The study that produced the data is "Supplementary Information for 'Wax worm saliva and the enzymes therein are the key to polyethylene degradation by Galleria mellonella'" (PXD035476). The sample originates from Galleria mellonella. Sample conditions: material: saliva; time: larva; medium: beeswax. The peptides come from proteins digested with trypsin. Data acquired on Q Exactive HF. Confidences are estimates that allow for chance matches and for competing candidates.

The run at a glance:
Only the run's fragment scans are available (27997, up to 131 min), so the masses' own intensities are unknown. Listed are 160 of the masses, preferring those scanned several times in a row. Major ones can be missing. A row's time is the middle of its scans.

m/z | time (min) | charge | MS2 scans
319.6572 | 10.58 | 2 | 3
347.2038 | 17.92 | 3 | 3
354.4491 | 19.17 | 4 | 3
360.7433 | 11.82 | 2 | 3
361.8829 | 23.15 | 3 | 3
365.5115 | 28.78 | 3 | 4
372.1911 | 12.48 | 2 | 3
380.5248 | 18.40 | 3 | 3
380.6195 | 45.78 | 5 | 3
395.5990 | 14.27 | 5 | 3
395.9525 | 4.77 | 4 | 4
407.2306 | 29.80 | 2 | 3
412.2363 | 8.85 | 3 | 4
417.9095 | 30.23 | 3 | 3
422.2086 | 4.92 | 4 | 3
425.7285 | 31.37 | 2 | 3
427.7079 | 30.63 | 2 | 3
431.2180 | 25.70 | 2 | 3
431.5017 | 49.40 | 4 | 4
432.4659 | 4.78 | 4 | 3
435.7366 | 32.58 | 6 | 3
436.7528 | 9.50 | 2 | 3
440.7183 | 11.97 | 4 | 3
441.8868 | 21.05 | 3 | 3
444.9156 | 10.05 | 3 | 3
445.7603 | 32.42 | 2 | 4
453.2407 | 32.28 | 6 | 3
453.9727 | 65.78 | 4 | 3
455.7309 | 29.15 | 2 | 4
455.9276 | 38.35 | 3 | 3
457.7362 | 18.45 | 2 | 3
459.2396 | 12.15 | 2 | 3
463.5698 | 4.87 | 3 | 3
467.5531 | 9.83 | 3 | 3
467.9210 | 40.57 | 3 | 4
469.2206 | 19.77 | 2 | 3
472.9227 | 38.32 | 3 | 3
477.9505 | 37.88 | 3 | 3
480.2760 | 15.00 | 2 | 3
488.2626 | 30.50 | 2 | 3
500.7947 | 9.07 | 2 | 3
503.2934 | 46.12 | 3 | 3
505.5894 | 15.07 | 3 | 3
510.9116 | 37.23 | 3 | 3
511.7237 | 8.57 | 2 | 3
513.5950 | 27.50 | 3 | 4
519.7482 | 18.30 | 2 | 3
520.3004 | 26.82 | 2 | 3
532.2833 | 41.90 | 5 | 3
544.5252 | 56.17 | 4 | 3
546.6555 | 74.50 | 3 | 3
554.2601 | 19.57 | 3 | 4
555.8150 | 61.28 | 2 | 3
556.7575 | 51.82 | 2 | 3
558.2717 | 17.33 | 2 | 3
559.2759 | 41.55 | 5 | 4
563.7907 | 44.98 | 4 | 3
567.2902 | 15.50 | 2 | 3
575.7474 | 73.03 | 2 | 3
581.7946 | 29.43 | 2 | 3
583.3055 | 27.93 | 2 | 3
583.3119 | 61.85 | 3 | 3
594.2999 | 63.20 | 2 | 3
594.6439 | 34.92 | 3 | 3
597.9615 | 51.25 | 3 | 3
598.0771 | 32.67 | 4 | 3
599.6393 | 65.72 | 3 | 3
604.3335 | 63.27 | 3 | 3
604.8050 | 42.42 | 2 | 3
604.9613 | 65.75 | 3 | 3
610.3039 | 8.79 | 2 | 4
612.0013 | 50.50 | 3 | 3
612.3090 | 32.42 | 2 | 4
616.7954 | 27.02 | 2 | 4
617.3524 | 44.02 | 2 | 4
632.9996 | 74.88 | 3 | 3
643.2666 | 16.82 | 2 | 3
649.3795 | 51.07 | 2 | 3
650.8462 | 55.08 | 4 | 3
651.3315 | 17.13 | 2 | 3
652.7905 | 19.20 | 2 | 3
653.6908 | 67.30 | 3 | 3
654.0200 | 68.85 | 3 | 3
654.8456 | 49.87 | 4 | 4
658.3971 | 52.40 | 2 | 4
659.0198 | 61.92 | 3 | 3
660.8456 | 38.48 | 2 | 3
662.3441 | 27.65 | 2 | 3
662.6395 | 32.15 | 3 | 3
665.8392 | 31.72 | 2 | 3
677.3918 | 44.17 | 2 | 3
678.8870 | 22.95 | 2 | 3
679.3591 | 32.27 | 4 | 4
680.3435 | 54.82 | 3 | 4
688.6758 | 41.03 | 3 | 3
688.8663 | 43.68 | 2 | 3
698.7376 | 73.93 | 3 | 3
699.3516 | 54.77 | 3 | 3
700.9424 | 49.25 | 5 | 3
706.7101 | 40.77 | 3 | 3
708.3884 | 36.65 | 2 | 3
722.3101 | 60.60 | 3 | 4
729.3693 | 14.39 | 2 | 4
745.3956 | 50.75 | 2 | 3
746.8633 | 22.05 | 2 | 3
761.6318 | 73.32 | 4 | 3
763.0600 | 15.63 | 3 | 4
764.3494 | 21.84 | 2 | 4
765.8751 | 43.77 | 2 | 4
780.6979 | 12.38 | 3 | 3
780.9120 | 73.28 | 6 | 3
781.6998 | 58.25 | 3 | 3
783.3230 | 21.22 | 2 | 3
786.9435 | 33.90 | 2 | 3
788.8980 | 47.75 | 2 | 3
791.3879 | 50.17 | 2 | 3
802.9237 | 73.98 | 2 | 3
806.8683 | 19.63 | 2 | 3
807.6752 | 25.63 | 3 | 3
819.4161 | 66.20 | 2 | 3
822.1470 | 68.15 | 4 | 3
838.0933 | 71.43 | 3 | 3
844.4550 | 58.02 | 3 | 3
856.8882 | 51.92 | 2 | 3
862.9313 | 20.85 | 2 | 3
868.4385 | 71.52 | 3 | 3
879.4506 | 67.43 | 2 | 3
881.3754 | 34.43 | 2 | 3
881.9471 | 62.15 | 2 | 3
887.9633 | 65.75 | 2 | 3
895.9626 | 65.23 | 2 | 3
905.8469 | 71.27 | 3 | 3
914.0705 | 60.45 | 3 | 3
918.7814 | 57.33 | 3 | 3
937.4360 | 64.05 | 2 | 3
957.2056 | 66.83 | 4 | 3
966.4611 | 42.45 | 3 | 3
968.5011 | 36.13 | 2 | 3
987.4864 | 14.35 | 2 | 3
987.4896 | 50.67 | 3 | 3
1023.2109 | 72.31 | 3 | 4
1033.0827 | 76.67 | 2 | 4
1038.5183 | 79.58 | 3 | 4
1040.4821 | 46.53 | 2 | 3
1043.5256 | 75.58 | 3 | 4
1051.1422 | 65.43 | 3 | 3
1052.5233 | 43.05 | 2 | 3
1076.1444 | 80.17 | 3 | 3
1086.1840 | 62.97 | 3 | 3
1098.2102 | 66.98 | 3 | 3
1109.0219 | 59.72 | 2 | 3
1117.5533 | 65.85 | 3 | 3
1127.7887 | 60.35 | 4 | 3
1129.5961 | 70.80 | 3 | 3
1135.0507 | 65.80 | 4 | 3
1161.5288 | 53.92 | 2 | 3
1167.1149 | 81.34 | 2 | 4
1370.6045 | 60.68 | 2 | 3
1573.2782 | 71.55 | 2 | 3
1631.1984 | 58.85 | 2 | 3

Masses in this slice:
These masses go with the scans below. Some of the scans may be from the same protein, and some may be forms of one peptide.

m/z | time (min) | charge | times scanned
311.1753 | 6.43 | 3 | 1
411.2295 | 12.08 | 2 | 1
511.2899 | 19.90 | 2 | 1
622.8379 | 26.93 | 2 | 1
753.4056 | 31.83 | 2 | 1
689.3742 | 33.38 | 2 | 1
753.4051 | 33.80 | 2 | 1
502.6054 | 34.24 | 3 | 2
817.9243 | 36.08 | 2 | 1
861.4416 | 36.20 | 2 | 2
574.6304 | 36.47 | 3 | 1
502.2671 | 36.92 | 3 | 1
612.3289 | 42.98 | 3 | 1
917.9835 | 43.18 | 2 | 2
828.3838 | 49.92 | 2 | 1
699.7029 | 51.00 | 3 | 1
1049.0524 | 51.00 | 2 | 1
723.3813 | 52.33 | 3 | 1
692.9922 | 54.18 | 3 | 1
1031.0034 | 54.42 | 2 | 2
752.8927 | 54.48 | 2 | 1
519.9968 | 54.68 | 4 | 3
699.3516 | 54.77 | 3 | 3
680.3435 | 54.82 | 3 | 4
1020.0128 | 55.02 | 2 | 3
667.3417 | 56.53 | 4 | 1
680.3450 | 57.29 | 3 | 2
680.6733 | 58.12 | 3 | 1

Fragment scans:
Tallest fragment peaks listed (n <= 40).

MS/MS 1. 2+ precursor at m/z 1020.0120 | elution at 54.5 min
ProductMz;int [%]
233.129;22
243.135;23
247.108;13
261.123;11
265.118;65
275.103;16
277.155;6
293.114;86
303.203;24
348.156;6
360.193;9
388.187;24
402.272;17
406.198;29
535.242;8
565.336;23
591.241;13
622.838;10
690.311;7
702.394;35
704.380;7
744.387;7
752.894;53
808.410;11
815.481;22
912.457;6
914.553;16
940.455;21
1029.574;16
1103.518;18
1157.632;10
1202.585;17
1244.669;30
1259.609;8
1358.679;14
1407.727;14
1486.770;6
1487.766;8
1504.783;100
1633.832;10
Peak annotations: 1504.783 is y13 | 293.114 is b2 | 265.118 is a2 | 752.894 is y13++ | 702.394 is y6 | 1244.669 is y11 | 406.198 is b3 | 388.187 is b3-H2O | 303.203 is y3 | 565.336 is y5 | 243.135 is internal LE | 815.481 is y7 | 233.129 is internal PY-CO | 402.272 is y4 | 1029.574 is y9 | 275.103 is b2-H2O | 914.553 is y8 | 1407.727 is y12 | 591.241 is internal PYSQD | 808.410 is y14-H2O++ | 261.123 is internal PY | 622.838 is y11++ | 1157.632 is y10 | 1633.832 is y14 | 1487.766 is y13-NH3 | 535.242 is b4 | 690.311 is internal PYSQDV | 744.387 is y13-NH3++ | 348.156 is internal PYS | 1486.770 is y13-H2O | 277.155 is internal YL
Matches:
* EYLEPYSQDVLHYVGVK | 0.99
Source protein: Arylphorin (LOC113516268, Q24995)

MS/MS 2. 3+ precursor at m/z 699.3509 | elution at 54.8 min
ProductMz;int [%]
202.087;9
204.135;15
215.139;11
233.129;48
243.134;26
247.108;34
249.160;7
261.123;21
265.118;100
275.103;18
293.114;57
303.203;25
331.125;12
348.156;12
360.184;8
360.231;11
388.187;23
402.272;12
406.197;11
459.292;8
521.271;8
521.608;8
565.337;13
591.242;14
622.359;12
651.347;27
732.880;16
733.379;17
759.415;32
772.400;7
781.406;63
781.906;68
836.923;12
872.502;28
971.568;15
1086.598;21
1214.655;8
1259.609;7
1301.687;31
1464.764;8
Peak annotations: -
Matches: unassigned

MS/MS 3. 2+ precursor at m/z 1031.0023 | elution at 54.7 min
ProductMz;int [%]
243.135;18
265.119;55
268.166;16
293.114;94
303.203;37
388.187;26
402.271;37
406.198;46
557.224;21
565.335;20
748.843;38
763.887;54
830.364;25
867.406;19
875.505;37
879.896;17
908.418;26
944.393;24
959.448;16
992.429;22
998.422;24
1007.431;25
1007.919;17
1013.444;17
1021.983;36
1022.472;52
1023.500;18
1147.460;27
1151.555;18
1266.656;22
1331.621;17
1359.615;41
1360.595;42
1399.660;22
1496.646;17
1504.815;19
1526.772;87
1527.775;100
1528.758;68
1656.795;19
Relative to scan 1, the neutral mass is about 21.98 Da heavier. Recurring here: scan 1's b2, b3, y3, y4 and y5. Moved by the same mass, divided by the ion's charge: scan 1's y11 to 1266.656, y13 to 1526.772, y13++ to 763.887.
Peak annotations: 1527.775 is y13 M+1 | 293.114 is b2 | 1526.772 is y13 | 265.119 is a2 | 763.887 is y13++ | 1022.472 is precursor-NH3++ | 406.198 is b3 | 1359.615 is b11 | 748.843 is b12++ | 303.203 is y3 | 402.271 is y4 | 1021.983 is precursor-H2O++ | 1147.460 is b9 | 908.418 is b15++ | 388.187 is b3-H2O | 830.364 is b13++ | 1266.656 is y11 | 992.429 is b8-H2O | 565.335 is y5 | 243.135 is internal LE | 1331.621 is a11 | 1496.646 is b12 | 879.896 is b14++
Matches:
* EYLEPYSQDVLHYVGVK plus a sodium ion in place of a proton (+21.982 Da), site not determined | 0.90
Source protein: Arylphorin (LOC113516268, Q24995)

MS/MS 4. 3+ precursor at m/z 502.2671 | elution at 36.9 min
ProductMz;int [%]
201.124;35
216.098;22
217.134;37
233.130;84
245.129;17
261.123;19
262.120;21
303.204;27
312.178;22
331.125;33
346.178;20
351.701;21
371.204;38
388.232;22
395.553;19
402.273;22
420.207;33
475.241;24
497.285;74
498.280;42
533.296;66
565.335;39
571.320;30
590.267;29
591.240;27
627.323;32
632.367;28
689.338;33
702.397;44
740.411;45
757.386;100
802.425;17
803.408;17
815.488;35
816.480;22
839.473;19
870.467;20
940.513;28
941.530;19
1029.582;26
Against scan 1, the neutral mass is about 534.23 Da lighter. Shared peaks include scan 1's y3, y4, y5, y6, y7 and y9.
Peak annotations: 233.130 is a2 | 702.397 is y6 | 565.335 is y5 | 815.488 is y7 | 331.125 is internal SQD | 303.204 is y3 | 591.240 is b5 | 1029.582 is y9 | 402.273 is y4 | 351.701 is y6++ | 261.123 is b2 | 803.408 is b7
Matches:
* PYSQDVLHYVGVK | 0.99
Source protein: Arylphorin (LOC113516268, Q24995)

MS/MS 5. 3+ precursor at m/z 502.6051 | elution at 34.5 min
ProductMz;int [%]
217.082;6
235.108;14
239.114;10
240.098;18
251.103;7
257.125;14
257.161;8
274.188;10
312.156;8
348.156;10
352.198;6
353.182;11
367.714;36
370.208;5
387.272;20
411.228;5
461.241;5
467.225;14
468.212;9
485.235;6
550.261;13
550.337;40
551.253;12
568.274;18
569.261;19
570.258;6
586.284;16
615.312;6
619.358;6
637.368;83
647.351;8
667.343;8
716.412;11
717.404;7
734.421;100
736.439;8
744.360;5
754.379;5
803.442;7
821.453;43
Peak annotations: 734.421 is y6 | 637.368 is y5 | 821.453 is y7 | 550.337 is y4 | 367.714 is y6++ | 387.272 is y3 | 569.261 is b5-NH3 | 240.098 is b2-NH3 | 568.274 is b5-H2O | 586.284 is b5 | 467.225 is b4-H2O | 257.125 is b2 | 716.412 is y6-H2O | 353.182 is b3-NH3 | 274.188 is y2 | 239.114 is b2-H2O | 348.156 is internal PSY | 468.212 is b4-NH3 | 667.343 is b6-H2O | 257.161 is y2-NH3 | 803.442 is y7-H2O | 251.103 is internal SY | 217.082 is internal DT | 619.358 is y5-H2O | 352.198 is b3-H2O | 485.235 is b4 | 411.228 is y7++ | 754.379 is b7-H2O | 370.208 is b3 | 461.241 is internal PSYI
Matches:
* QQLDTVSPSYIVR | 0.99
Source protein: Arylphorin (LOC113516268, Q24995)

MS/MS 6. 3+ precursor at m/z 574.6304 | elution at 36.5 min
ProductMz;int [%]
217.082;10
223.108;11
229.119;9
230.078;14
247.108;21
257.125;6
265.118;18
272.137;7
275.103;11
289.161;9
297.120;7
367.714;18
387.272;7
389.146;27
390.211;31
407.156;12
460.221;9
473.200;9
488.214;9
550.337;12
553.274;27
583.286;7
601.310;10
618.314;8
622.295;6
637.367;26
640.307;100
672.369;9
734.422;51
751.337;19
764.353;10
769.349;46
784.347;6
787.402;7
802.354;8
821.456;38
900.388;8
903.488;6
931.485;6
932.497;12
Compared with scan 5, the neutral mass is about 216.08 Da heavier. Recurring here: that scan's y3, y4, y5, y6, y6++ and y7. Moved by the same mass: that scan's b2 to 473.200 (b4 here), b5 to 802.354 (b7 here).
Peak annotations: 734.422 is y6 | 821.456 is y7 | 637.367 is y5 | 367.714 is y6++ | 550.337 is y4 | 217.082 is b2 | 473.200 is b4 | 802.354 is b7 | 387.272 is y3 | 903.488 is y8-NH3 | 784.347 is b7-H2O
Matches:
* SEQQLDTVSPSYIVR | 0.99
Source protein: Arylphorin (LOC113516268, Q24995)

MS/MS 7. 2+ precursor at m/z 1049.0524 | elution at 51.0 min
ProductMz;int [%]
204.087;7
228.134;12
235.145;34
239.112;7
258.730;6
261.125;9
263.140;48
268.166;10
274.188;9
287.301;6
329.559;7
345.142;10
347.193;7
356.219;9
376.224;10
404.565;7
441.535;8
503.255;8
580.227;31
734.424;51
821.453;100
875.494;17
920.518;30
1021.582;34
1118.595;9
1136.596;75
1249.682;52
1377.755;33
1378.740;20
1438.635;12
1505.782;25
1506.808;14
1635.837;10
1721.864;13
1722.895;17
Relative to scan 5, the neutral mass is about 591.30 Da heavier. Shared peaks include scan 5's y2, y6 and y7.
Peak annotations: 821.453 is y7 | 1136.596 is y10 | 1249.682 is y11 | 734.424 is y6 | 263.140 is b2 | 1021.582 is y9 | 235.145 is a2 | 1377.755 is y12 | 920.518 is y8 | 1505.782 is y13 | 1721.864 is y15 | 345.142 is internal SEQ | 376.224 is b3 | 1118.595 is y10-H2O | 274.188 is y2
Matches:
* VYLSEQQLDTVSPSYIVR | 0.99
Source protein: Arylphorin (LOC113516268, Q24995)

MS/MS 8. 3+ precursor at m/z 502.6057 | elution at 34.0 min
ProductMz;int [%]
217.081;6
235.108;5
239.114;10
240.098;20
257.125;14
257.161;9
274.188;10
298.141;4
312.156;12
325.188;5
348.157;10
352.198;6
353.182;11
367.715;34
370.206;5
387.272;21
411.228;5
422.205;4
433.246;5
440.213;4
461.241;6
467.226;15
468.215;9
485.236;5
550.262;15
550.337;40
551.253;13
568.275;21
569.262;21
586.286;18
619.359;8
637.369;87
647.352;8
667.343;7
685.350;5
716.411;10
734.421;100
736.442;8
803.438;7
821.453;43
The same precursor as scan 5. Shared peaks include scan 5's y2, y3, y4, y5, y6, y6++, y7 and y7++.
Peak annotations: 734.421 is y6 | 637.369 is y5 | 821.453 is y7 | 550.337 is y4 | 367.715 is y6++ | 387.272 is y3 | 568.275 is b5-H2O | 569.262 is b5-NH3 | 240.098 is b2-NH3 | 586.286 is b5 | 467.226 is b4-H2O | 257.125 is b2 | 353.182 is b3-NH3 | 716.411 is y6-H2O | 274.188 is y2 | 239.114 is b2-H2O | 348.157 is internal PSY | 468.215 is b4-NH3 | 257.161 is y2-NH3 | 619.359 is y5-H2O | 667.343 is b6-H2O | 803.438 is y7-H2O | 461.241 is internal PSYI | 217.081 is internal DT | 352.198 is b3-H2O | 685.350 is b6 | 411.228 is y7++ | 370.206 is b3 | 485.236 is b4
Matches:
* QQLDTVSPSYIVR | 0.99
Source protein: Arylphorin (LOC113516268, Q24995)

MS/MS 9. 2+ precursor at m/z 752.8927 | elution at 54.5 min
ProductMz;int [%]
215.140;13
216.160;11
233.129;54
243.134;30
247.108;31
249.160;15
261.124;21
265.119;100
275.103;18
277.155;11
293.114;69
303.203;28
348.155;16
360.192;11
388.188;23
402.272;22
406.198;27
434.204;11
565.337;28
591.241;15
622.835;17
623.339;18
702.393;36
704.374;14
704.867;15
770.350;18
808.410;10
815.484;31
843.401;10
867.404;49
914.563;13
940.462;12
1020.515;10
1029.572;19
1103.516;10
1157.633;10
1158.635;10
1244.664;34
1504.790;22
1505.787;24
Same neutral mass as scan 4, in a different charge state, but 18 min later. The peaks in common include that scan's b2, b5, y3, y4, y5, y6, y7 and y9.
Peak annotations: 233.129 is a2 | 702.393 is y6 | 1244.664 is y11 | 815.484 is y7 | 303.203 is y3 | 565.337 is y5 | 1505.787 is precursor M+1 | 402.272 is y4 | 1504.790 is precursor | 261.124 is b2 | 1029.572 is y9 | 623.339 is y11++ M+1 | 622.835 is y11++ | 348.155 is b3 | 591.241 is b5 | 704.374 is y12++ | 940.462 is b8 | 1158.635 is y10 M+1 | 1103.516 is b9 | 1157.633 is y10
Matches:
* PYSQDVLHYVGVK | 0.99
Source protein: Arylphorin (LOC113516268, Q24995)

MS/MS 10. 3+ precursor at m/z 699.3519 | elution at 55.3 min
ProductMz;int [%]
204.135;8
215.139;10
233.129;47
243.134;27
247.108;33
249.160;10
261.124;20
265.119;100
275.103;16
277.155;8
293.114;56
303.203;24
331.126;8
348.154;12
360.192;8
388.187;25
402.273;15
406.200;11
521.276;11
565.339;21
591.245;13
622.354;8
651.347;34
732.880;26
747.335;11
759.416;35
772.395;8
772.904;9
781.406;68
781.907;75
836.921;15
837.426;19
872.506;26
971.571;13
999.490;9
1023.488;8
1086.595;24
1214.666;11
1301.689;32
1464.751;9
Compared with scan 1, the neutral mass is about 57.02 Da heavier. Recurring here: that scan's b2, b3, y3, y4 and y5. Shifted by that mass: that scan's y6 to 759.416, y7 to 872.506, y8 to 971.571, y9 to 1086.595, y10 to 1214.666.
Peak annotations: 265.119 is a2 | 781.907 is y13++ M+1 | 781.406 is y13++ | 293.114 is b2 | 233.129 is internal PY-CO | 759.416 is y6 | 651.347 is y11++ | 1301.689 is y11 | 243.134 is internal LE | 872.506 is y7 | 732.880 is y12++ | 388.187 is b3-H2O | 1086.595 is y9 | 303.203 is y3 | 565.339 is y5 | 261.124 is internal PY | 837.426 is y14-H2O++ M+1 | 275.103 is b2-H2O | 402.273 is y4 | 836.921 is y14-H2O++ | 971.571 is y8 | 591.245 is internal PYSQD | 348.154 is internal PYS | 406.200 is b3 | 1214.666 is y10 | 249.160 is internal YL-CO | 215.139 is internal LE-CO | 1464.751 is y12 | 277.155 is internal YL | 772.395 is y13-H2O++ | 331.126 is internal SQD
Matches:
* EYLEPYSQDVLH(cam)YVGVK | 0.75
Source protein: Arylphorin (LOC113516268, Q24995), if the peptide is right

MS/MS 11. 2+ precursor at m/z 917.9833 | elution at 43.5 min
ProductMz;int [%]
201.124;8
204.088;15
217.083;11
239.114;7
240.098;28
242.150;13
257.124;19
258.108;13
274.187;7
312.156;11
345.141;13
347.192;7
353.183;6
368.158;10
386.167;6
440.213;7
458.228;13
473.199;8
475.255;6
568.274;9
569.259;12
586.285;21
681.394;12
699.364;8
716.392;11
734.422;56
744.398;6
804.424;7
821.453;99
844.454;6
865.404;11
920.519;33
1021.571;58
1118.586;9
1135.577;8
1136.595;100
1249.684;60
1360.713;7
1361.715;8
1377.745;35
Relative to scan 6, the neutral mass is about 113.08 Da heavier. Recurring here: scan 6's y6 and y7. Moved by the same mass: scan 6's b4 to 586.285 (b5 here).
Peak annotations: 1136.595 is y10 | 821.453 is y7 | 1249.684 is y11 | 1021.571 is y9 | 734.422 is y6 | 1377.745 is y12 | 920.519 is y8 | 240.098 is internal EQ-H2O | 586.285 is b5 | 257.124 is internal QQ | 458.228 is b4 | 242.150 is internal QL | 258.108 is internal EQ | 345.141 is internal SEQ | 569.259 is b5-NH3 | 312.156 is b3-H2O | 217.083 is internal SE | 368.158 is internal EQQ-H2O | 1118.586 is y10-H2O | 568.274 is b5-H2O | 699.364 is b6 | 1361.715 is y12-NH3 M+1 | 473.199 is internal SEQQ | 201.124 is b2 | 1360.713 is y12-NH3 | 440.213 is b4-H2O | 274.187 is y2 | 804.424 is y7-NH3 | 744.398 is y13-H2O++ | 386.167 is internal EQQ
Matches:
* LSEQQLDTVSPSYIVR | 0.99
Source protein: Arylphorin (LOC113516268, Q24995)

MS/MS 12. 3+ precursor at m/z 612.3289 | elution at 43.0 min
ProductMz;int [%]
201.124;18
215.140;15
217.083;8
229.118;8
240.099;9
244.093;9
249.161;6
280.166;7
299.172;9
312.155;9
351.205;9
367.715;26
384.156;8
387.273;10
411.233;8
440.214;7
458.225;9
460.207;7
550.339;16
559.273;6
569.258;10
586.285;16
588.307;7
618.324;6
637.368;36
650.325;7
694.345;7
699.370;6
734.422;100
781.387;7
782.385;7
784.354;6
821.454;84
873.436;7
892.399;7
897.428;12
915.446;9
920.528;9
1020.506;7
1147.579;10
Same neutral mass as scan 11, in a different charge state and at about the same time. Recurring here: scan 11's b2, b4, b5, b6, y6, y7 and y8.
Peak annotations: 734.422 is y6 | 821.454 is y7 | 637.368 is y5 | 367.715 is y6++ | 201.124 is b2 | 550.339 is y4 | 586.285 is b5 | 897.428 is b8-H2O | 387.273 is y3 | 569.258 is b5-NH3 | 920.528 is y8 | 312.155 is b3-H2O | 458.225 is b4 | 915.446 is b8 | 217.083 is internal SE | 411.233 is y7++ | 229.118 is internal LD | 440.214 is b4-H2O | 699.370 is b6
Matches:
* LSEQQLDTVSPSYIVR | 0.90
Source protein: Arylphorin (LOC113516268, Q24995)

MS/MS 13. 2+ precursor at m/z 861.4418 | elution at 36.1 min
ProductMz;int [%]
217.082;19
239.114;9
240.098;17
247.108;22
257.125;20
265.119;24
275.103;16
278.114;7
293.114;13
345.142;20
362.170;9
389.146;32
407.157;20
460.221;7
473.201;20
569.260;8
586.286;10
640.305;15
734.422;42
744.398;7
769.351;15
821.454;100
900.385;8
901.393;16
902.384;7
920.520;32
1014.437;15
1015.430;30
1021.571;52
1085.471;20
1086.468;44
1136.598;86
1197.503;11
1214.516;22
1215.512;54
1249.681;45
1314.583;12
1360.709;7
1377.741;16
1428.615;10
The same neutral mass as scan 6, at another charge and at about the same time. Shared peaks include scan 6's b2, b4, y6 and y7.
Peak annotations: 821.454 is y7 | 1136.598 is y10 | 1021.571 is y9 | 1249.681 is y11 | 734.422 is y6 | 920.520 is y8 | 257.125 is internal QQ | 345.142 is b3 | 473.201 is b4 | 217.082 is b2 | 1377.741 is y12 | 586.286 is b5 | 569.260 is b5-NH3 | 1360.709 is y12-NH3 | 744.398 is y13-H2O++
Matches:
* SEQQLDTVSPSYIVR | 0.99
Source protein: Arylphorin (LOC113516268, Q24995)

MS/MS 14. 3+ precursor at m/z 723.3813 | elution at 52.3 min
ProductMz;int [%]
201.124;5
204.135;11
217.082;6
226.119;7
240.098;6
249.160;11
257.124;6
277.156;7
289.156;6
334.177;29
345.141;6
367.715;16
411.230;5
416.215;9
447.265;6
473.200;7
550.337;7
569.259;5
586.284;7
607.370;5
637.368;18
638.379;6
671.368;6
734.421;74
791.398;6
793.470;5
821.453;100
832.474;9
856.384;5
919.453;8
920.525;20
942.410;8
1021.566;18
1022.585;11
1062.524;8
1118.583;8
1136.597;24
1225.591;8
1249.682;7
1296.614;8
Compared with scan 7, this peptide measures about 71.03 Da heavier. The peaks in common include scan 7's y6, y7, y8, y9, y10 and y11. Shifted by that mass: scan 7's b2 to 334.177 (b3 here), b3 to 447.265 (b4 here).
Peak annotations: 821.453 is y7 | 734.421 is y6 | 334.177 is b3 | 1136.597 is y10 | 920.525 is y8 | 1021.566 is y9 | 637.368 is y5 | 367.715 is y6++ | 249.160 is internal YL-CO | 919.453 is b8 | 1118.583 is y10-H2O | 550.337 is y4 | 277.156 is internal YL | 1249.682 is y11 | 473.200 is internal SEQQ | 217.082 is internal SE | 447.265 is b4 | 257.124 is internal QQ | 345.141 is internal SEQ | 791.398 is b7 | 411.230 is y7++ | 201.124 is internal LS
Matches:
* AVYLSEQQLDTVSPSYIVR | 0.99
Source protein: Arylphorin (LOC113516268, Q24995)

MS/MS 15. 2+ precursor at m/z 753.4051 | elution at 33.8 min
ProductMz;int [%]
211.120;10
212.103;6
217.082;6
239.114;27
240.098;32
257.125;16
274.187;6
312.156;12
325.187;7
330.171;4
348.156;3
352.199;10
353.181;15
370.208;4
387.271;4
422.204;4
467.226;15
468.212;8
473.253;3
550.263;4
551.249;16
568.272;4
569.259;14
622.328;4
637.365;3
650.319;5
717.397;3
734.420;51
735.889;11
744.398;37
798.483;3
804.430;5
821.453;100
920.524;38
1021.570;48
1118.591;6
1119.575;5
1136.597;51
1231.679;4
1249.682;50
Same neutral mass as scan 8, at another charge and at about the same time. Recurring here: scan 8's b2, b3, y2, y3, y5, y6 and y7.
Peak annotations: 821.453 is y7 | 1136.597 is y10 | 734.420 is y6 | 1249.682 is y11 | 1021.570 is y9 | 920.524 is y8 | 744.398 is precursor-H2O++ | 240.098 is b2-NH3 | 239.114 is b2-H2O | 257.125 is b2 | 353.181 is b3-NH3 | 467.226 is b4-H2O | 569.259 is b5-NH3 | 352.199 is b3-H2O | 468.212 is b4-NH3 | 217.082 is internal DT | 274.187 is y2 | 1118.591 is y10-H2O | 1119.575 is y10-NH3 | 804.430 is y7-NH3 | 370.208 is b3 | 1231.679 is y11-H2O | 387.271 is y3 | 568.272 is b5-H2O | 717.397 is y6-NH3 | 348.156 is internal PSY | 637.365 is y5
Matches:
* QQLDTVSPSYIVR | 0.99
Source protein: Arylphorin (LOC113516268, Q24995)

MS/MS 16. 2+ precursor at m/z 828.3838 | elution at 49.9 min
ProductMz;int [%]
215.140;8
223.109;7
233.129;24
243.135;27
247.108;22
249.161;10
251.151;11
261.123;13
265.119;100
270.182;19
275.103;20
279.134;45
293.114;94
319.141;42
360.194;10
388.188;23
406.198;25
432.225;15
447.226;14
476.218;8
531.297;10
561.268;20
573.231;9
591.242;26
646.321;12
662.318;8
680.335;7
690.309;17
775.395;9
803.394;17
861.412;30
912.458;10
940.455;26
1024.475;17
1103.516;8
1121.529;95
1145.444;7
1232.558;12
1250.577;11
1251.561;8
Compared with scan 1, this peptide measures about 383.26 Da lighter. Recurring here: scan 1's b2 and b3. Shifted by that mass: scan 1's y6 to 319.141 (y2 here), y7 to 432.225 (y3 here), y8 to 531.297 (y4 here), y9 to 646.321 (y5 here), y11 to 861.412 (y7 here).
Peak annotations: 265.119 is a2 | 1121.529 is y9 | 293.114 is b2 | 319.141 is y2 | 861.412 is y7 | 243.135 is internal LE | 591.242 is internal PYSQD | 406.198 is b3 | 233.129 is internal PY-CO | 388.188 is b3-H2O | 275.103 is b2-H2O | 561.268 is y9++ | 1024.475 is y8 | 690.309 is internal PYSQDV | 432.225 is y3 | 261.123 is internal PY | 646.321 is y5 | 1232.558 is y10-H2O | 1250.577 is y10 | 251.151 is internal LH | 531.297 is y4 | 1103.516 is y9-H2O | 476.218 is internal PYSQ | 215.140 is internal LE-CO
Matches:
* EYLEPYSQDVLHY | 0.99
Source protein: Arylphorin (LOC113516268, Q24995)

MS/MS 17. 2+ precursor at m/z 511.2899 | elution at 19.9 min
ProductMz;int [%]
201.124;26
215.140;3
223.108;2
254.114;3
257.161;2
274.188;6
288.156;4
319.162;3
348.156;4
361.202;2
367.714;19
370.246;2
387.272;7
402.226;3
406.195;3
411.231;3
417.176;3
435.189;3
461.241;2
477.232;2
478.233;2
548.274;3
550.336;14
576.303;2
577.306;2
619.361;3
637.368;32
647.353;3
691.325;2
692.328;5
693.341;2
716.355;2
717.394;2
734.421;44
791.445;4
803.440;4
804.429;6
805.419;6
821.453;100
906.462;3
Relative to scan 5, the neutral mass is about 484.23 Da lighter. Shared peaks include that scan's y2, y3, y4, y5, y6, y6++, y7 and y7++.
Peak annotations: 821.453 is y7 | 734.421 is y6 | 637.368 is y5 | 201.124 is b2 | 367.714 is y6++ | 550.336 is y4 | 387.272 is y3 | 804.429 is y7-NH3 | 274.188 is y2 | 348.156 is internal PSY | 288.156 is b3 | 803.440 is y7-H2O | 435.189 is internal SPSY | 619.361 is y5-H2O | 411.231 is y7++ | 402.226 is y7-H2O++ | 461.241 is internal PSYI | 257.161 is y2-NH3 | 717.394 is y6-NH3 | 370.246 is y3-NH3
Matches:
* TVSPSYIVR | 0.99
Source protein: Arylphorin (LOC113516268, Q24995)

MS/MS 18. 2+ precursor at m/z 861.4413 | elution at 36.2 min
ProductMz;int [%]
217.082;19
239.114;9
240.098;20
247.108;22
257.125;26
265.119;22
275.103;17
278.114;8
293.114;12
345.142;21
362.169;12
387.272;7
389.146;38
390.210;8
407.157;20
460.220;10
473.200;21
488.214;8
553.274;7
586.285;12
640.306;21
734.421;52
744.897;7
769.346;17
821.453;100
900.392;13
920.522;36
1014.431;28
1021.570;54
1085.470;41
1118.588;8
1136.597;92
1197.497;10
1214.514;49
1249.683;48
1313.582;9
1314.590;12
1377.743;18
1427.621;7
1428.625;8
The same precursor as scan 13 and at about the same time. The peaks in common include that scan's b5, y6, y7, y8, y9, y10, y11 and y12.
Peak annotations: 821.453 is y7 | 1136.597 is y10 | 1021.570 is y9 | 734.421 is y6 | 1249.683 is y11 | 920.522 is y8 | 257.125 is internal QQ | 473.200 is b4 | 345.142 is b3 | 217.082 is b2 | 1377.743 is y12 | 586.285 is b5 | 1118.588 is y10-H2O | 744.897 is y13-NH3++ | 387.272 is y3
Matches:
* SEQQLDTVSPSYIVR | 0.99
Source protein: Arylphorin (LOC113516268, Q24995)

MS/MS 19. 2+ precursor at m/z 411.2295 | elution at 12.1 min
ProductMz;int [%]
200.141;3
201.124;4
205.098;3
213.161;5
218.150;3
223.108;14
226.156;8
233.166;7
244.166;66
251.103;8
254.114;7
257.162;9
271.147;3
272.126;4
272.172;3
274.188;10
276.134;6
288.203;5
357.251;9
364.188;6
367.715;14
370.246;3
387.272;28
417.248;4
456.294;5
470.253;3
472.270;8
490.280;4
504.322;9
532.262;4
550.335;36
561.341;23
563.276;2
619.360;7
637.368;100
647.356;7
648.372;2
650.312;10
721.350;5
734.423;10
Against scan 17, this peptide measures about 200.12 Da lighter. The peaks in common include that scan's y2, y3, y4, y5, y6 and y6++.
Peak annotations: 637.368 is y5 | 550.335 is y4 | 387.272 is y3 | 223.108 is internal SY-CO | 367.715 is y6++ | 274.188 is y2 | 734.423 is y6 | 257.162 is y2-NH3 | 251.103 is internal SY | 619.360 is y5-H2O | 254.114 is b3-H2O | 364.188 is internal SYI | 213.161 is internal IV | 272.126 is b3 | 370.246 is y3-NH3
Matches:
* SPSYIVR | 0.99
Source protein: Arylphorin (LOC113516268, Q24995)

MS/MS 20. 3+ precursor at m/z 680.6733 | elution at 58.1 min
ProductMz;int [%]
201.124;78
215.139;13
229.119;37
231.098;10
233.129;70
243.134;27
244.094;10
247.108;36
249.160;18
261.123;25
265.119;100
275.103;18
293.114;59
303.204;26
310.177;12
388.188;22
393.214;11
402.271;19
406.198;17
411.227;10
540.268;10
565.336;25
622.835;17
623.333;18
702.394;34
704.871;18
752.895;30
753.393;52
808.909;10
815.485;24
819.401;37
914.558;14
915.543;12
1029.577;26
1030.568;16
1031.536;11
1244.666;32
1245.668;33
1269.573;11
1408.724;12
Relative to scan 1, the neutral mass is about 0.99 Da heavier. The peaks in common include that scan's b3, y3, y4, y5, y6, y7, y8 and y9. Shifted by that mass, divided by the ion's charge: that scan's y11 to 1245.668, y11++ to 623.333, y12 to 1408.724, y13++ to 753.393.
Peak annotations: 265.119 is a2 | 233.129 is internal PY-CO | 293.114 is b2 | 753.393 is y13++ | 702.394 is y6 | 1245.668 is y11 | 243.134 is internal LE | 303.204 is y3 | 1029.577 is y9 | 261.123 is internal PY | 565.336 is y5 | 815.485 is y7 | 388.188 is b3-H2O | 402.271 is y4 | 275.103 is b2-H2O | 623.333 is y11++ | 704.871 is y12++ | 406.198 is b3 | 914.558 is y8 | 215.139 is internal LE-CO | 1408.724 is y12 | 808.909 is y14-H2O++
Matches:
* EYLEPYSQ(deam)DVLHYVGVK | 0.90
Source protein: Arylphorin (LOC113516268, Q24995)

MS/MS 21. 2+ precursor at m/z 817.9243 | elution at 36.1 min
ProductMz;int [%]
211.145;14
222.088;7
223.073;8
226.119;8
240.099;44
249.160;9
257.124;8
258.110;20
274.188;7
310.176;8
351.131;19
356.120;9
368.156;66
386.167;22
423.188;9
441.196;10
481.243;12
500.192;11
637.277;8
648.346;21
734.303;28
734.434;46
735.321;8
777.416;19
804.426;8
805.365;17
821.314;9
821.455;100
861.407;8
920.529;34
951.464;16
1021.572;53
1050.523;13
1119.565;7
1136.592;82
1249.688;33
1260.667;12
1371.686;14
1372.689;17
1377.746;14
Compared with scan 18, the neutral mass is about 87.03 Da lighter. Shared peaks include scan 18's y6, y7, y8, y9, y10, y11 and y12. Moved by the same mass: that scan's b3 to 258.110 (b2 here), b4 to 386.167 (b3 here).
Peak annotations: 821.455 is y7 | 1136.592 is y10 | 368.156 is b3-H2O | 1021.572 is y9 | 734.434 is y6 | 240.099 is b2-H2O | 920.529 is y8 | 1249.688 is y11 | 386.167 is b3 | 258.110 is b2 | 1377.746 is y12 | 481.243 is b4-H2O | 804.426 is y7-NH3 | 257.124 is internal QQ | 274.188 is y2 | 1119.565 is y10-NH3
Matches:
* EQQLDTVSPSYIVR | 0.99
Source protein: Arylphorin (LOC113516268, Q24995)

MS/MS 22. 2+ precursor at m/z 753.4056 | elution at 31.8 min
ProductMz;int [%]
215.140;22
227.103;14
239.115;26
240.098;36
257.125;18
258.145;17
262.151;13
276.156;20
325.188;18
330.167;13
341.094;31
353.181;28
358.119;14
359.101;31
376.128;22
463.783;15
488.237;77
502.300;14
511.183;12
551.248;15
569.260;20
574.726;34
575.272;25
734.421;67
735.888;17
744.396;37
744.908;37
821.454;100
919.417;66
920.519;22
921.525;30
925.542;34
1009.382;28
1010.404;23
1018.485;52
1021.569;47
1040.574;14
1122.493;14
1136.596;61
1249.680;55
Same precursor as scan 15, but 2 min earlier. Recurring here: that scan's b2, y6, y7, y8, y9, y10 and y11.
Peak annotations: 821.454 is y7 | 734.421 is y6 | 1136.596 is y10 | 1249.680 is y11 | 1021.569 is y9 | 744.396 is precursor-H2O++ | 240.098 is b2-NH3 | 353.181 is b3-NH3 | 239.115 is b2-H2O | 920.519 is y8 | 569.260 is b5-NH3 | 257.125 is b2 | 330.167 is internal LDT
Matches:
* QQLDTVSPSYIVR | 0.99
Source protein: Arylphorin (LOC113516268, Q24995)

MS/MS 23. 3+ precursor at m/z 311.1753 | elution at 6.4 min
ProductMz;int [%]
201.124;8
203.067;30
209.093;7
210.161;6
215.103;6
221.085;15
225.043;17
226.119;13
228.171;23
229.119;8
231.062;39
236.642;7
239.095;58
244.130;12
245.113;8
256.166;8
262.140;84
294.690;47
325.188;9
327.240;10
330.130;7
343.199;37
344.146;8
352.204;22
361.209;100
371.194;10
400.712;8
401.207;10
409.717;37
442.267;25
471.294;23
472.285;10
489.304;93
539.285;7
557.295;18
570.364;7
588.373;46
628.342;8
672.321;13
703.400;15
Peak annotations: 361.209 is y3 | 489.304 is y4 | 262.140 is y2 | 294.690 is y5++ | 588.373 is y5 | 231.062 is internal N(deam)D | 409.717 is y7++ | 343.199 is y3-H2O | 203.067 is internal N(deam)D-CO | 442.267 is internal DVKV | 228.171 is internal VK | 471.294 is y4-H2O | 352.204 is y6++ | 703.400 is y6 | 244.130 is y2-H2O | 327.240 is internal VKV | 401.207 is y7-NH3++ | 245.113 is y2-NH3 | 229.119 is b2 | 344.146 is b3 | 201.124 is a2 | 400.712 is y7-H2O++ | 236.642 is y4-NH3++ | 570.364 is y5-H2O | 330.130 is internal N(deam)DV | 215.103 is internal DV
Matches:
* IN(deam)DVKVDK | 0.99
Source protein: Arylphorin (LOC113516268, Q24995)

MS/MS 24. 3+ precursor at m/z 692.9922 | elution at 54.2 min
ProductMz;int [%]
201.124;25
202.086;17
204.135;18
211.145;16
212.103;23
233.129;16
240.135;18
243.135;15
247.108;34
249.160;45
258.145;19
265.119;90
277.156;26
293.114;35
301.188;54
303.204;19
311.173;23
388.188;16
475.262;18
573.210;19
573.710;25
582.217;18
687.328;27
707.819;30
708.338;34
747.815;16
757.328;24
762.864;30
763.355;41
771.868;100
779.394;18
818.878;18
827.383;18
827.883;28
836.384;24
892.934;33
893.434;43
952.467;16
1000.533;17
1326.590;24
Peak annotations: 771.868 is y13++ | 265.119 is a2 | 249.160 is internal YL-CO | 893.434 is y15++ M+1 | 763.355 is y13-NH3++ | 293.114 is b2 | 892.934 is y15++ | 762.864 is y13-H2O++ | 827.883 is y14-NH3++ | 277.156 is internal YL | 836.384 is y14++ | 303.204 is y3 | 827.383 is y14-H2O++ | 747.815 is b12-H2O++ | 388.188 is b3-H2O | 243.135 is internal LE
Matches:
* EYLEPYSQDVLHYVGVK, carrying a calcium ion in place of two protons (+37.947 Da) at an undetermined site | 0.40
Source protein: Arylphorin (LOC113516268, Q24995), if the peptide is right

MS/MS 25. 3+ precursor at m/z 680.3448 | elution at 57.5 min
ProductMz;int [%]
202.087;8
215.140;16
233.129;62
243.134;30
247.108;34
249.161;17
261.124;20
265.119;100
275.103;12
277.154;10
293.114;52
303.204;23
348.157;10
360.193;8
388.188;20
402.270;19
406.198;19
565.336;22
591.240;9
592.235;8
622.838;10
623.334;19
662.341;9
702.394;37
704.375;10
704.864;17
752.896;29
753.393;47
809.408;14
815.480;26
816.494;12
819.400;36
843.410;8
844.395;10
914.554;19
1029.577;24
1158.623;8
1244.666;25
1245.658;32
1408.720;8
Same neutral mass as scan 1, at another charge, but 3 min later. Shared peaks include that scan's y5, y6, y7, y8, y9, y11, y11++ and y13++.
Peak annotations: 265.119 is a2 | 233.129 is internal PY-CO | 293.114 is b2 | 753.393 is y13++ M+1 | 702.394 is y6 | 1245.658 is y11 M+1 | 243.134 is internal LE | 752.896 is y13++ | 815.480 is y7 | 1244.666 is y11 | 1029.577 is y9 | 303.204 is y3 | 565.336 is y5 | 261.124 is internal PY | 388.188 is b3-H2O | 402.270 is y4 | 406.198 is b3 | 914.554 is y8 | 249.161 is internal YL-CO | 215.140 is internal LE-CO | 275.103 is b2-H2O | 277.154 is internal YL | 622.838 is y11++ | 348.157 is internal PYS | 704.375 is y12++ | 591.240 is internal PYSQD
Matches:
* EYLEPYSQDVLHYVGVK | 0.99
Source protein: Arylphorin (LOC113516268, Q24995)

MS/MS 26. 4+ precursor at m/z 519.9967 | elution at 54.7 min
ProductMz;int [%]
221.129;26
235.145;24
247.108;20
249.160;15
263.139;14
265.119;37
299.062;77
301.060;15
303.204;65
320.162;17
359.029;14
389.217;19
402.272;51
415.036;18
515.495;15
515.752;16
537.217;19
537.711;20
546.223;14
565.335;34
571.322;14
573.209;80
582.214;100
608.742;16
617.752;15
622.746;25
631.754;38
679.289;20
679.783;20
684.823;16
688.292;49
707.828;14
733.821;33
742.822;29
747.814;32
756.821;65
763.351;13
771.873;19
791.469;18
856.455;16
Peak annotations: 303.204 is y3 | 756.821 is b12++ | 402.272 is y4 | 265.119 is a2 | 565.335 is y5 | 747.814 is b12-H2O++ | 771.873 is y13++ | 320.162 is internal YVG | 515.495 is precursor-H2O++++ | 763.351 is y13-NH3++
Matches:
* EYLEPYSQDVLHYVGVK plus a calcium ion in place of two protons (+37.947 Da), site not determined | 0.40
Source protein: Arylphorin (LOC113516268, Q24995), if the peptide is right

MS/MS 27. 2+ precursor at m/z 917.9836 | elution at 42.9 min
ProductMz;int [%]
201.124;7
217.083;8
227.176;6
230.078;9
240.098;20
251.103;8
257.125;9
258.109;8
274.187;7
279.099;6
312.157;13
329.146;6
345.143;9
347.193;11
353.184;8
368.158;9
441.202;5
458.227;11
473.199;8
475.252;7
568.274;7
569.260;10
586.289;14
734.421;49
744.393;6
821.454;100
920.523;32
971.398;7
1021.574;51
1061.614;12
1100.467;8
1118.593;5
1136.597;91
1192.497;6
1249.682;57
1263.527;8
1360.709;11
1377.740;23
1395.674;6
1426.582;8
The same precursor as scan 11. Shared peaks include that scan's y2, y6, y7, y8, y9, y10, y11 and y12.
Peak annotations: 821.454 is y7 | 1136.597 is y10 | 1249.682 is y11 | 1021.574 is y9 | 734.421 is y6 | 920.523 is y8 | 1377.740 is y12 | 240.098 is internal EQ-H2O | 586.289 is b5 | 312.157 is b3-H2O | 458.227 is b4 | 1360.709 is y12-NH3 | 569.260 is b5-NH3 | 345.143 is internal SEQ | 257.125 is internal QQ | 251.103 is internal SY | 217.083 is internal SE | 473.199 is internal SEQQ | 258.109 is internal EQ | 201.124 is b2 | 568.274 is b5-H2O | 274.187 is y2 | 744.393 is y13-H2O++ | 441.202 is b4-NH3 | 1118.593 is y10-H2O
Matches:
* LSEQQLDTVSPSYIVR | 0.99
Source protein: Arylphorin (LOC113516268, Q24995)

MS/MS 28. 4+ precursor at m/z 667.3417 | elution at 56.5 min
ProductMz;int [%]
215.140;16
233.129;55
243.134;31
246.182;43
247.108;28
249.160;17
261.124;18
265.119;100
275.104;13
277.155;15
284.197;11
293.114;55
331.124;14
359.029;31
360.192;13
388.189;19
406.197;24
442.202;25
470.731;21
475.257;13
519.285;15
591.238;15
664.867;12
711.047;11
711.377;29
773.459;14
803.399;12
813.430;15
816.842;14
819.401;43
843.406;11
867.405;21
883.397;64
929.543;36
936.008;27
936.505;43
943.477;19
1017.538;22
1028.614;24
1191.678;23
Peak annotations: 265.119 is a2 | 293.114 is b2 | 936.505 is y16++ | 246.182 is y2 | 711.377 is y18+++ | 406.197 is b3 | 388.189 is b3-H2O | 331.124 is internal SQD | 275.104 is b2-H2O | 475.257 is y4
Matches:
* EYLEPYSQDVLHYVGVK(cm)INDVK | 0.35
Source protein: Arylphorin (LOC113516268, Q24995), if the peptide is right

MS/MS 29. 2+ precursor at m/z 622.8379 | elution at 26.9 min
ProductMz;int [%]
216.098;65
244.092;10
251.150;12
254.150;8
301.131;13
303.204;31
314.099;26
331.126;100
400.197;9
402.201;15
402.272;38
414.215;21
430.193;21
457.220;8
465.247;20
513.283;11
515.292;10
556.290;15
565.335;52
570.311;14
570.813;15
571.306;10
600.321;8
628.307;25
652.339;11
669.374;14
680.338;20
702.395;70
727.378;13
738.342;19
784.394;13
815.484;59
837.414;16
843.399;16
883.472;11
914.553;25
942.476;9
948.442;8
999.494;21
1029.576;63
Compared with scan 9, the neutral mass is about 260.11 Da lighter. Shared peaks include scan 9's y3, y4, y5, y6, y7 and y9. Shifted by that mass: that scan's b5 to 331.126 (b3 here), b8 to 680.338 (b6 here), b9 to 843.399 (b7 here).
Peak annotations: 331.126 is b3 | 702.395 is y6 | 216.098 is b2 | 1029.576 is y9 | 815.484 is y7 | 565.335 is y5 | 402.272 is y4 | 303.204 is y3 | 314.099 is b3-NH3 | 914.553 is y8 | 414.215 is internal LHY | 999.494 is b9 | 430.193 is b4 | 680.338 is b6 | 465.247 is internal DVLH | 843.399 is b7 | 570.813 is y10-NH3++ | 402.201 is a4 | 570.311 is y10-H2O++ | 301.131 is internal HY | 251.150 is internal LH | 513.283 is internal VLHY | 652.339 is a6 | 515.292 is y9++ | 244.092 is internal QD | 400.197 is internal HYV | 942.476 is b8 | 457.220 is internal HYVG
Matches:
* SQDVLHYVGVK | 0.99
Source protein: Arylphorin (LOC113516268, Q24995)

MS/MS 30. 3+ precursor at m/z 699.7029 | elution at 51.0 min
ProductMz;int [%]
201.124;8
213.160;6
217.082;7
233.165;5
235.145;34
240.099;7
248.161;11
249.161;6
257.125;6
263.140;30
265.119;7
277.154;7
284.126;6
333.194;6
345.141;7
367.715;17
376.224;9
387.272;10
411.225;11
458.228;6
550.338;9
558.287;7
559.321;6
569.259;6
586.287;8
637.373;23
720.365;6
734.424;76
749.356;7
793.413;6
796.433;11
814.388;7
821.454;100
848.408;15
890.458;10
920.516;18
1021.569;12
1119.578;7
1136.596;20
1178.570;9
Same neutral mass as scan 7, at another charge and at about the same time. The peaks in common include that scan's b2, b3, y6, y7, y8, y9 and y10.
Peak annotations: 821.454 is y7 | 734.424 is y6 | 235.145 is a2 | 263.140 is b2 | 637.373 is y5 | 1136.596 is y10 | 920.516 is y8 | 367.715 is y6++ | 848.408 is b7 | 1021.569 is y9 | 411.225 is y7++ | 387.272 is y3 | 550.338 is y4 | 376.224 is b3 | 201.124 is internal LS | 1119.578 is y10-NH3 | 345.141 is internal SEQ | 277.154 is internal YL | 217.082 is internal SE | 720.365 is b6 | 257.125 is internal QQ | 249.161 is internal YL-CO | 213.160 is internal IV | 458.228 is internal LSEQ
Matches:
* VYLSEQQLDTVSPSYIVR | 0.99
Source protein: Arylphorin (LOC113516268, Q24995)

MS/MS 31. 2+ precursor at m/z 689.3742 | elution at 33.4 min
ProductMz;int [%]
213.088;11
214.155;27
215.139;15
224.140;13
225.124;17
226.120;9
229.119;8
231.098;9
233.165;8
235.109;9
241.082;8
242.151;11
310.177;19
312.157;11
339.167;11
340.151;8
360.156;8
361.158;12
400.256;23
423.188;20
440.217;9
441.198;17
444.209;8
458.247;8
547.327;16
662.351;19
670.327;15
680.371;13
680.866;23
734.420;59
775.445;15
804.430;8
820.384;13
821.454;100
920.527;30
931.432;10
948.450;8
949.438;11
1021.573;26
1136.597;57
Relative to scan 5, this peptide measures about 128.06 Da lighter. Recurring here: scan 5's y6 and y7. Moved by the same mass: scan 5's b3 to 242.151 (b2 here).
Peak annotations: 821.454 is y7 | 734.420 is y6 | 1136.597 is y10 | 920.527 is y8 | 214.155 is a2 | 1021.573 is y9 | 680.866 is precursor-NH3++ | 441.198 is b4-NH3 | 225.124 is b2-NH3 | 680.371 is precursor-H2O++ | 224.140 is b2-H2O | 339.167 is b3-H2O | 242.151 is b2 | 440.217 is b4-H2O | 340.151 is b3-NH3 | 229.119 is internal LD | 804.430 is y7-NH3
Matches:
* QLDTVSPSYIVR | 0.90
Source protein: Arylphorin (LOC113516268, Q24995)

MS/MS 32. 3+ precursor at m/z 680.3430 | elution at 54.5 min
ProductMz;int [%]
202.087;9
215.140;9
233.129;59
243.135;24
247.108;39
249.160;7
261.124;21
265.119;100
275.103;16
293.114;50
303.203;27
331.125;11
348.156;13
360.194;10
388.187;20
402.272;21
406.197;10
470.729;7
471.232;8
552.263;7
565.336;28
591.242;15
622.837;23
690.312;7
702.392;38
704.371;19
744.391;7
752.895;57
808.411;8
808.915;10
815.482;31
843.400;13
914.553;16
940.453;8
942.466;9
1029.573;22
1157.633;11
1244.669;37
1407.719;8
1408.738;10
Same neutral mass as scan 1, in a different charge state and at about the same time. Recurring here: scan 1's y7, y8, y9, y10, y11, y11++, y12 and y13++.
Peak annotations: 265.119 is a2 | 233.129 is internal PY-CO | 752.895 is y13++ | 293.114 is b2 | 702.392 is y6 | 1244.669 is y11 | 815.482 is y7 | 565.336 is y5 | 303.203 is y3 | 243.135 is internal LE | 622.837 is y11++ | 1029.573 is y9 | 261.124 is internal PY | 402.272 is y4 | 388.187 is b3-H2O | 704.371 is y12++ | 914.553 is y8 | 275.103 is b2-H2O | 591.242 is internal PYSQD | 348.156 is internal PYS | 331.125 is internal SQD | 1157.633 is y10 | 406.197 is b3 | 808.915 is y14-H2O++ M+1 | 215.140 is internal LE-CO | 808.411 is y14-H2O++ | 1407.719 is y12 | 744.391 is y13-NH3++ | 690.312 is internal PYSQDV
Matches:
* EYLEPYSQDVLHYVGVK | 0.99
Source protein: Arylphorin (LOC113516268, Q24995)

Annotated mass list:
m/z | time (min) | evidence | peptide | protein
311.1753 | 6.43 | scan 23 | IN(deam)DVKVDK | LOC113516268
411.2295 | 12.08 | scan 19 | SPSYIVR | LOC113516268
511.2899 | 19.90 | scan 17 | TVSPSYIVR | LOC113516268
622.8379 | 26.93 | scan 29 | SQDVLHYVGVK | LOC113516268
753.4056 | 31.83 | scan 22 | QQLDTVSPSYIVR | LOC113516268
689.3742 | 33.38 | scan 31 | QLDTVSPSYIVR | LOC113516268
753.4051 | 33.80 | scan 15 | QQLDTVSPSYIVR | LOC113516268
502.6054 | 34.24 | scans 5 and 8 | QQLDTVSPSYIVR | LOC113516268
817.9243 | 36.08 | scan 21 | EQQLDTVSPSYIVR | LOC113516268
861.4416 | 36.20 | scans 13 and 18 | SEQQLDTVSPSYIVR | LOC113516268
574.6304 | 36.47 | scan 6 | SEQQLDTVSPSYIVR | LOC113516268
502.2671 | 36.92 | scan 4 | PYSQDVLHYVGVK | LOC113516268
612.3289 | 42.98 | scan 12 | LSEQQLDTVSPSYIVR | LOC113516268
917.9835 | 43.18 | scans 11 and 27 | LSEQQLDTVSPSYIVR | LOC113516268
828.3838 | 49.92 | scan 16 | EYLEPYSQDVLHY | LOC113516268
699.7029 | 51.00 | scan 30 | VYLSEQQLDTVSPSYIVR | LOC113516268
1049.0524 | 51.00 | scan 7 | VYLSEQQLDTVSPSYIVR | LOC113516268
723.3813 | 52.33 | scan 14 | AVYLSEQQLDTVSPSYIVR | LOC113516268
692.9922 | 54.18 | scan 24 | EYLEPYSQDVLHYVGVK and a calcium ion in place of two protons (+37.947 Da), position not fixed by the fragments (only a guess) | LOC113516268, if the peptide is right
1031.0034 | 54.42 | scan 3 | EYLEPYSQDVLHYVGVK and a sodium ion in place of a proton (+21.982 Da), position not fixed by the fragments | LOC113516268
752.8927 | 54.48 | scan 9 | PYSQDVLHYVGVK | LOC113516268
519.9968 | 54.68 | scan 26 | EYLEPYSQDVLHYVGVK with a calcium ion in place of two protons (+37.947 Da) (unlocalised) (only a guess) | LOC113516268, if the peptide is right
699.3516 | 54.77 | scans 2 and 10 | EYLEPYSQDVLH(cam)YVGVK (uncertain) | LOC113516268, if the peptide is right
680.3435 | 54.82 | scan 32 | EYLEPYSQDVLHYVGVK | LOC113516268
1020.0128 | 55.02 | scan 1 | EYLEPYSQDVLHYVGVK | LOC113516268
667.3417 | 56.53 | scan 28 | EYLEPYSQDVLHYVGVK(cm)INDVK (only a guess) | LOC113516268, if the peptide is right
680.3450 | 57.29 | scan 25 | EYLEPYSQDVLHYVGVK | LOC113516268
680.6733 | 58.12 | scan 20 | EYLEPYSQ(deam)DVLHYVGVK | LOC113516268

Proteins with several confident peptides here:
- Scans 1, 3, 4, 5, 6, 7, 8, 9, 11, 12, 13, 14, 15, 16, 17, 18, 19, 20, 21, 22, 23, 25, 27, 29, 30, 31 and 32: 14 peptides of Arylphorin (LOC113516268, Q24995). These scans cover residues 446-470 and 485-503 of its 702 residues. Scans 10, 24, 26 and 28 may belong here too.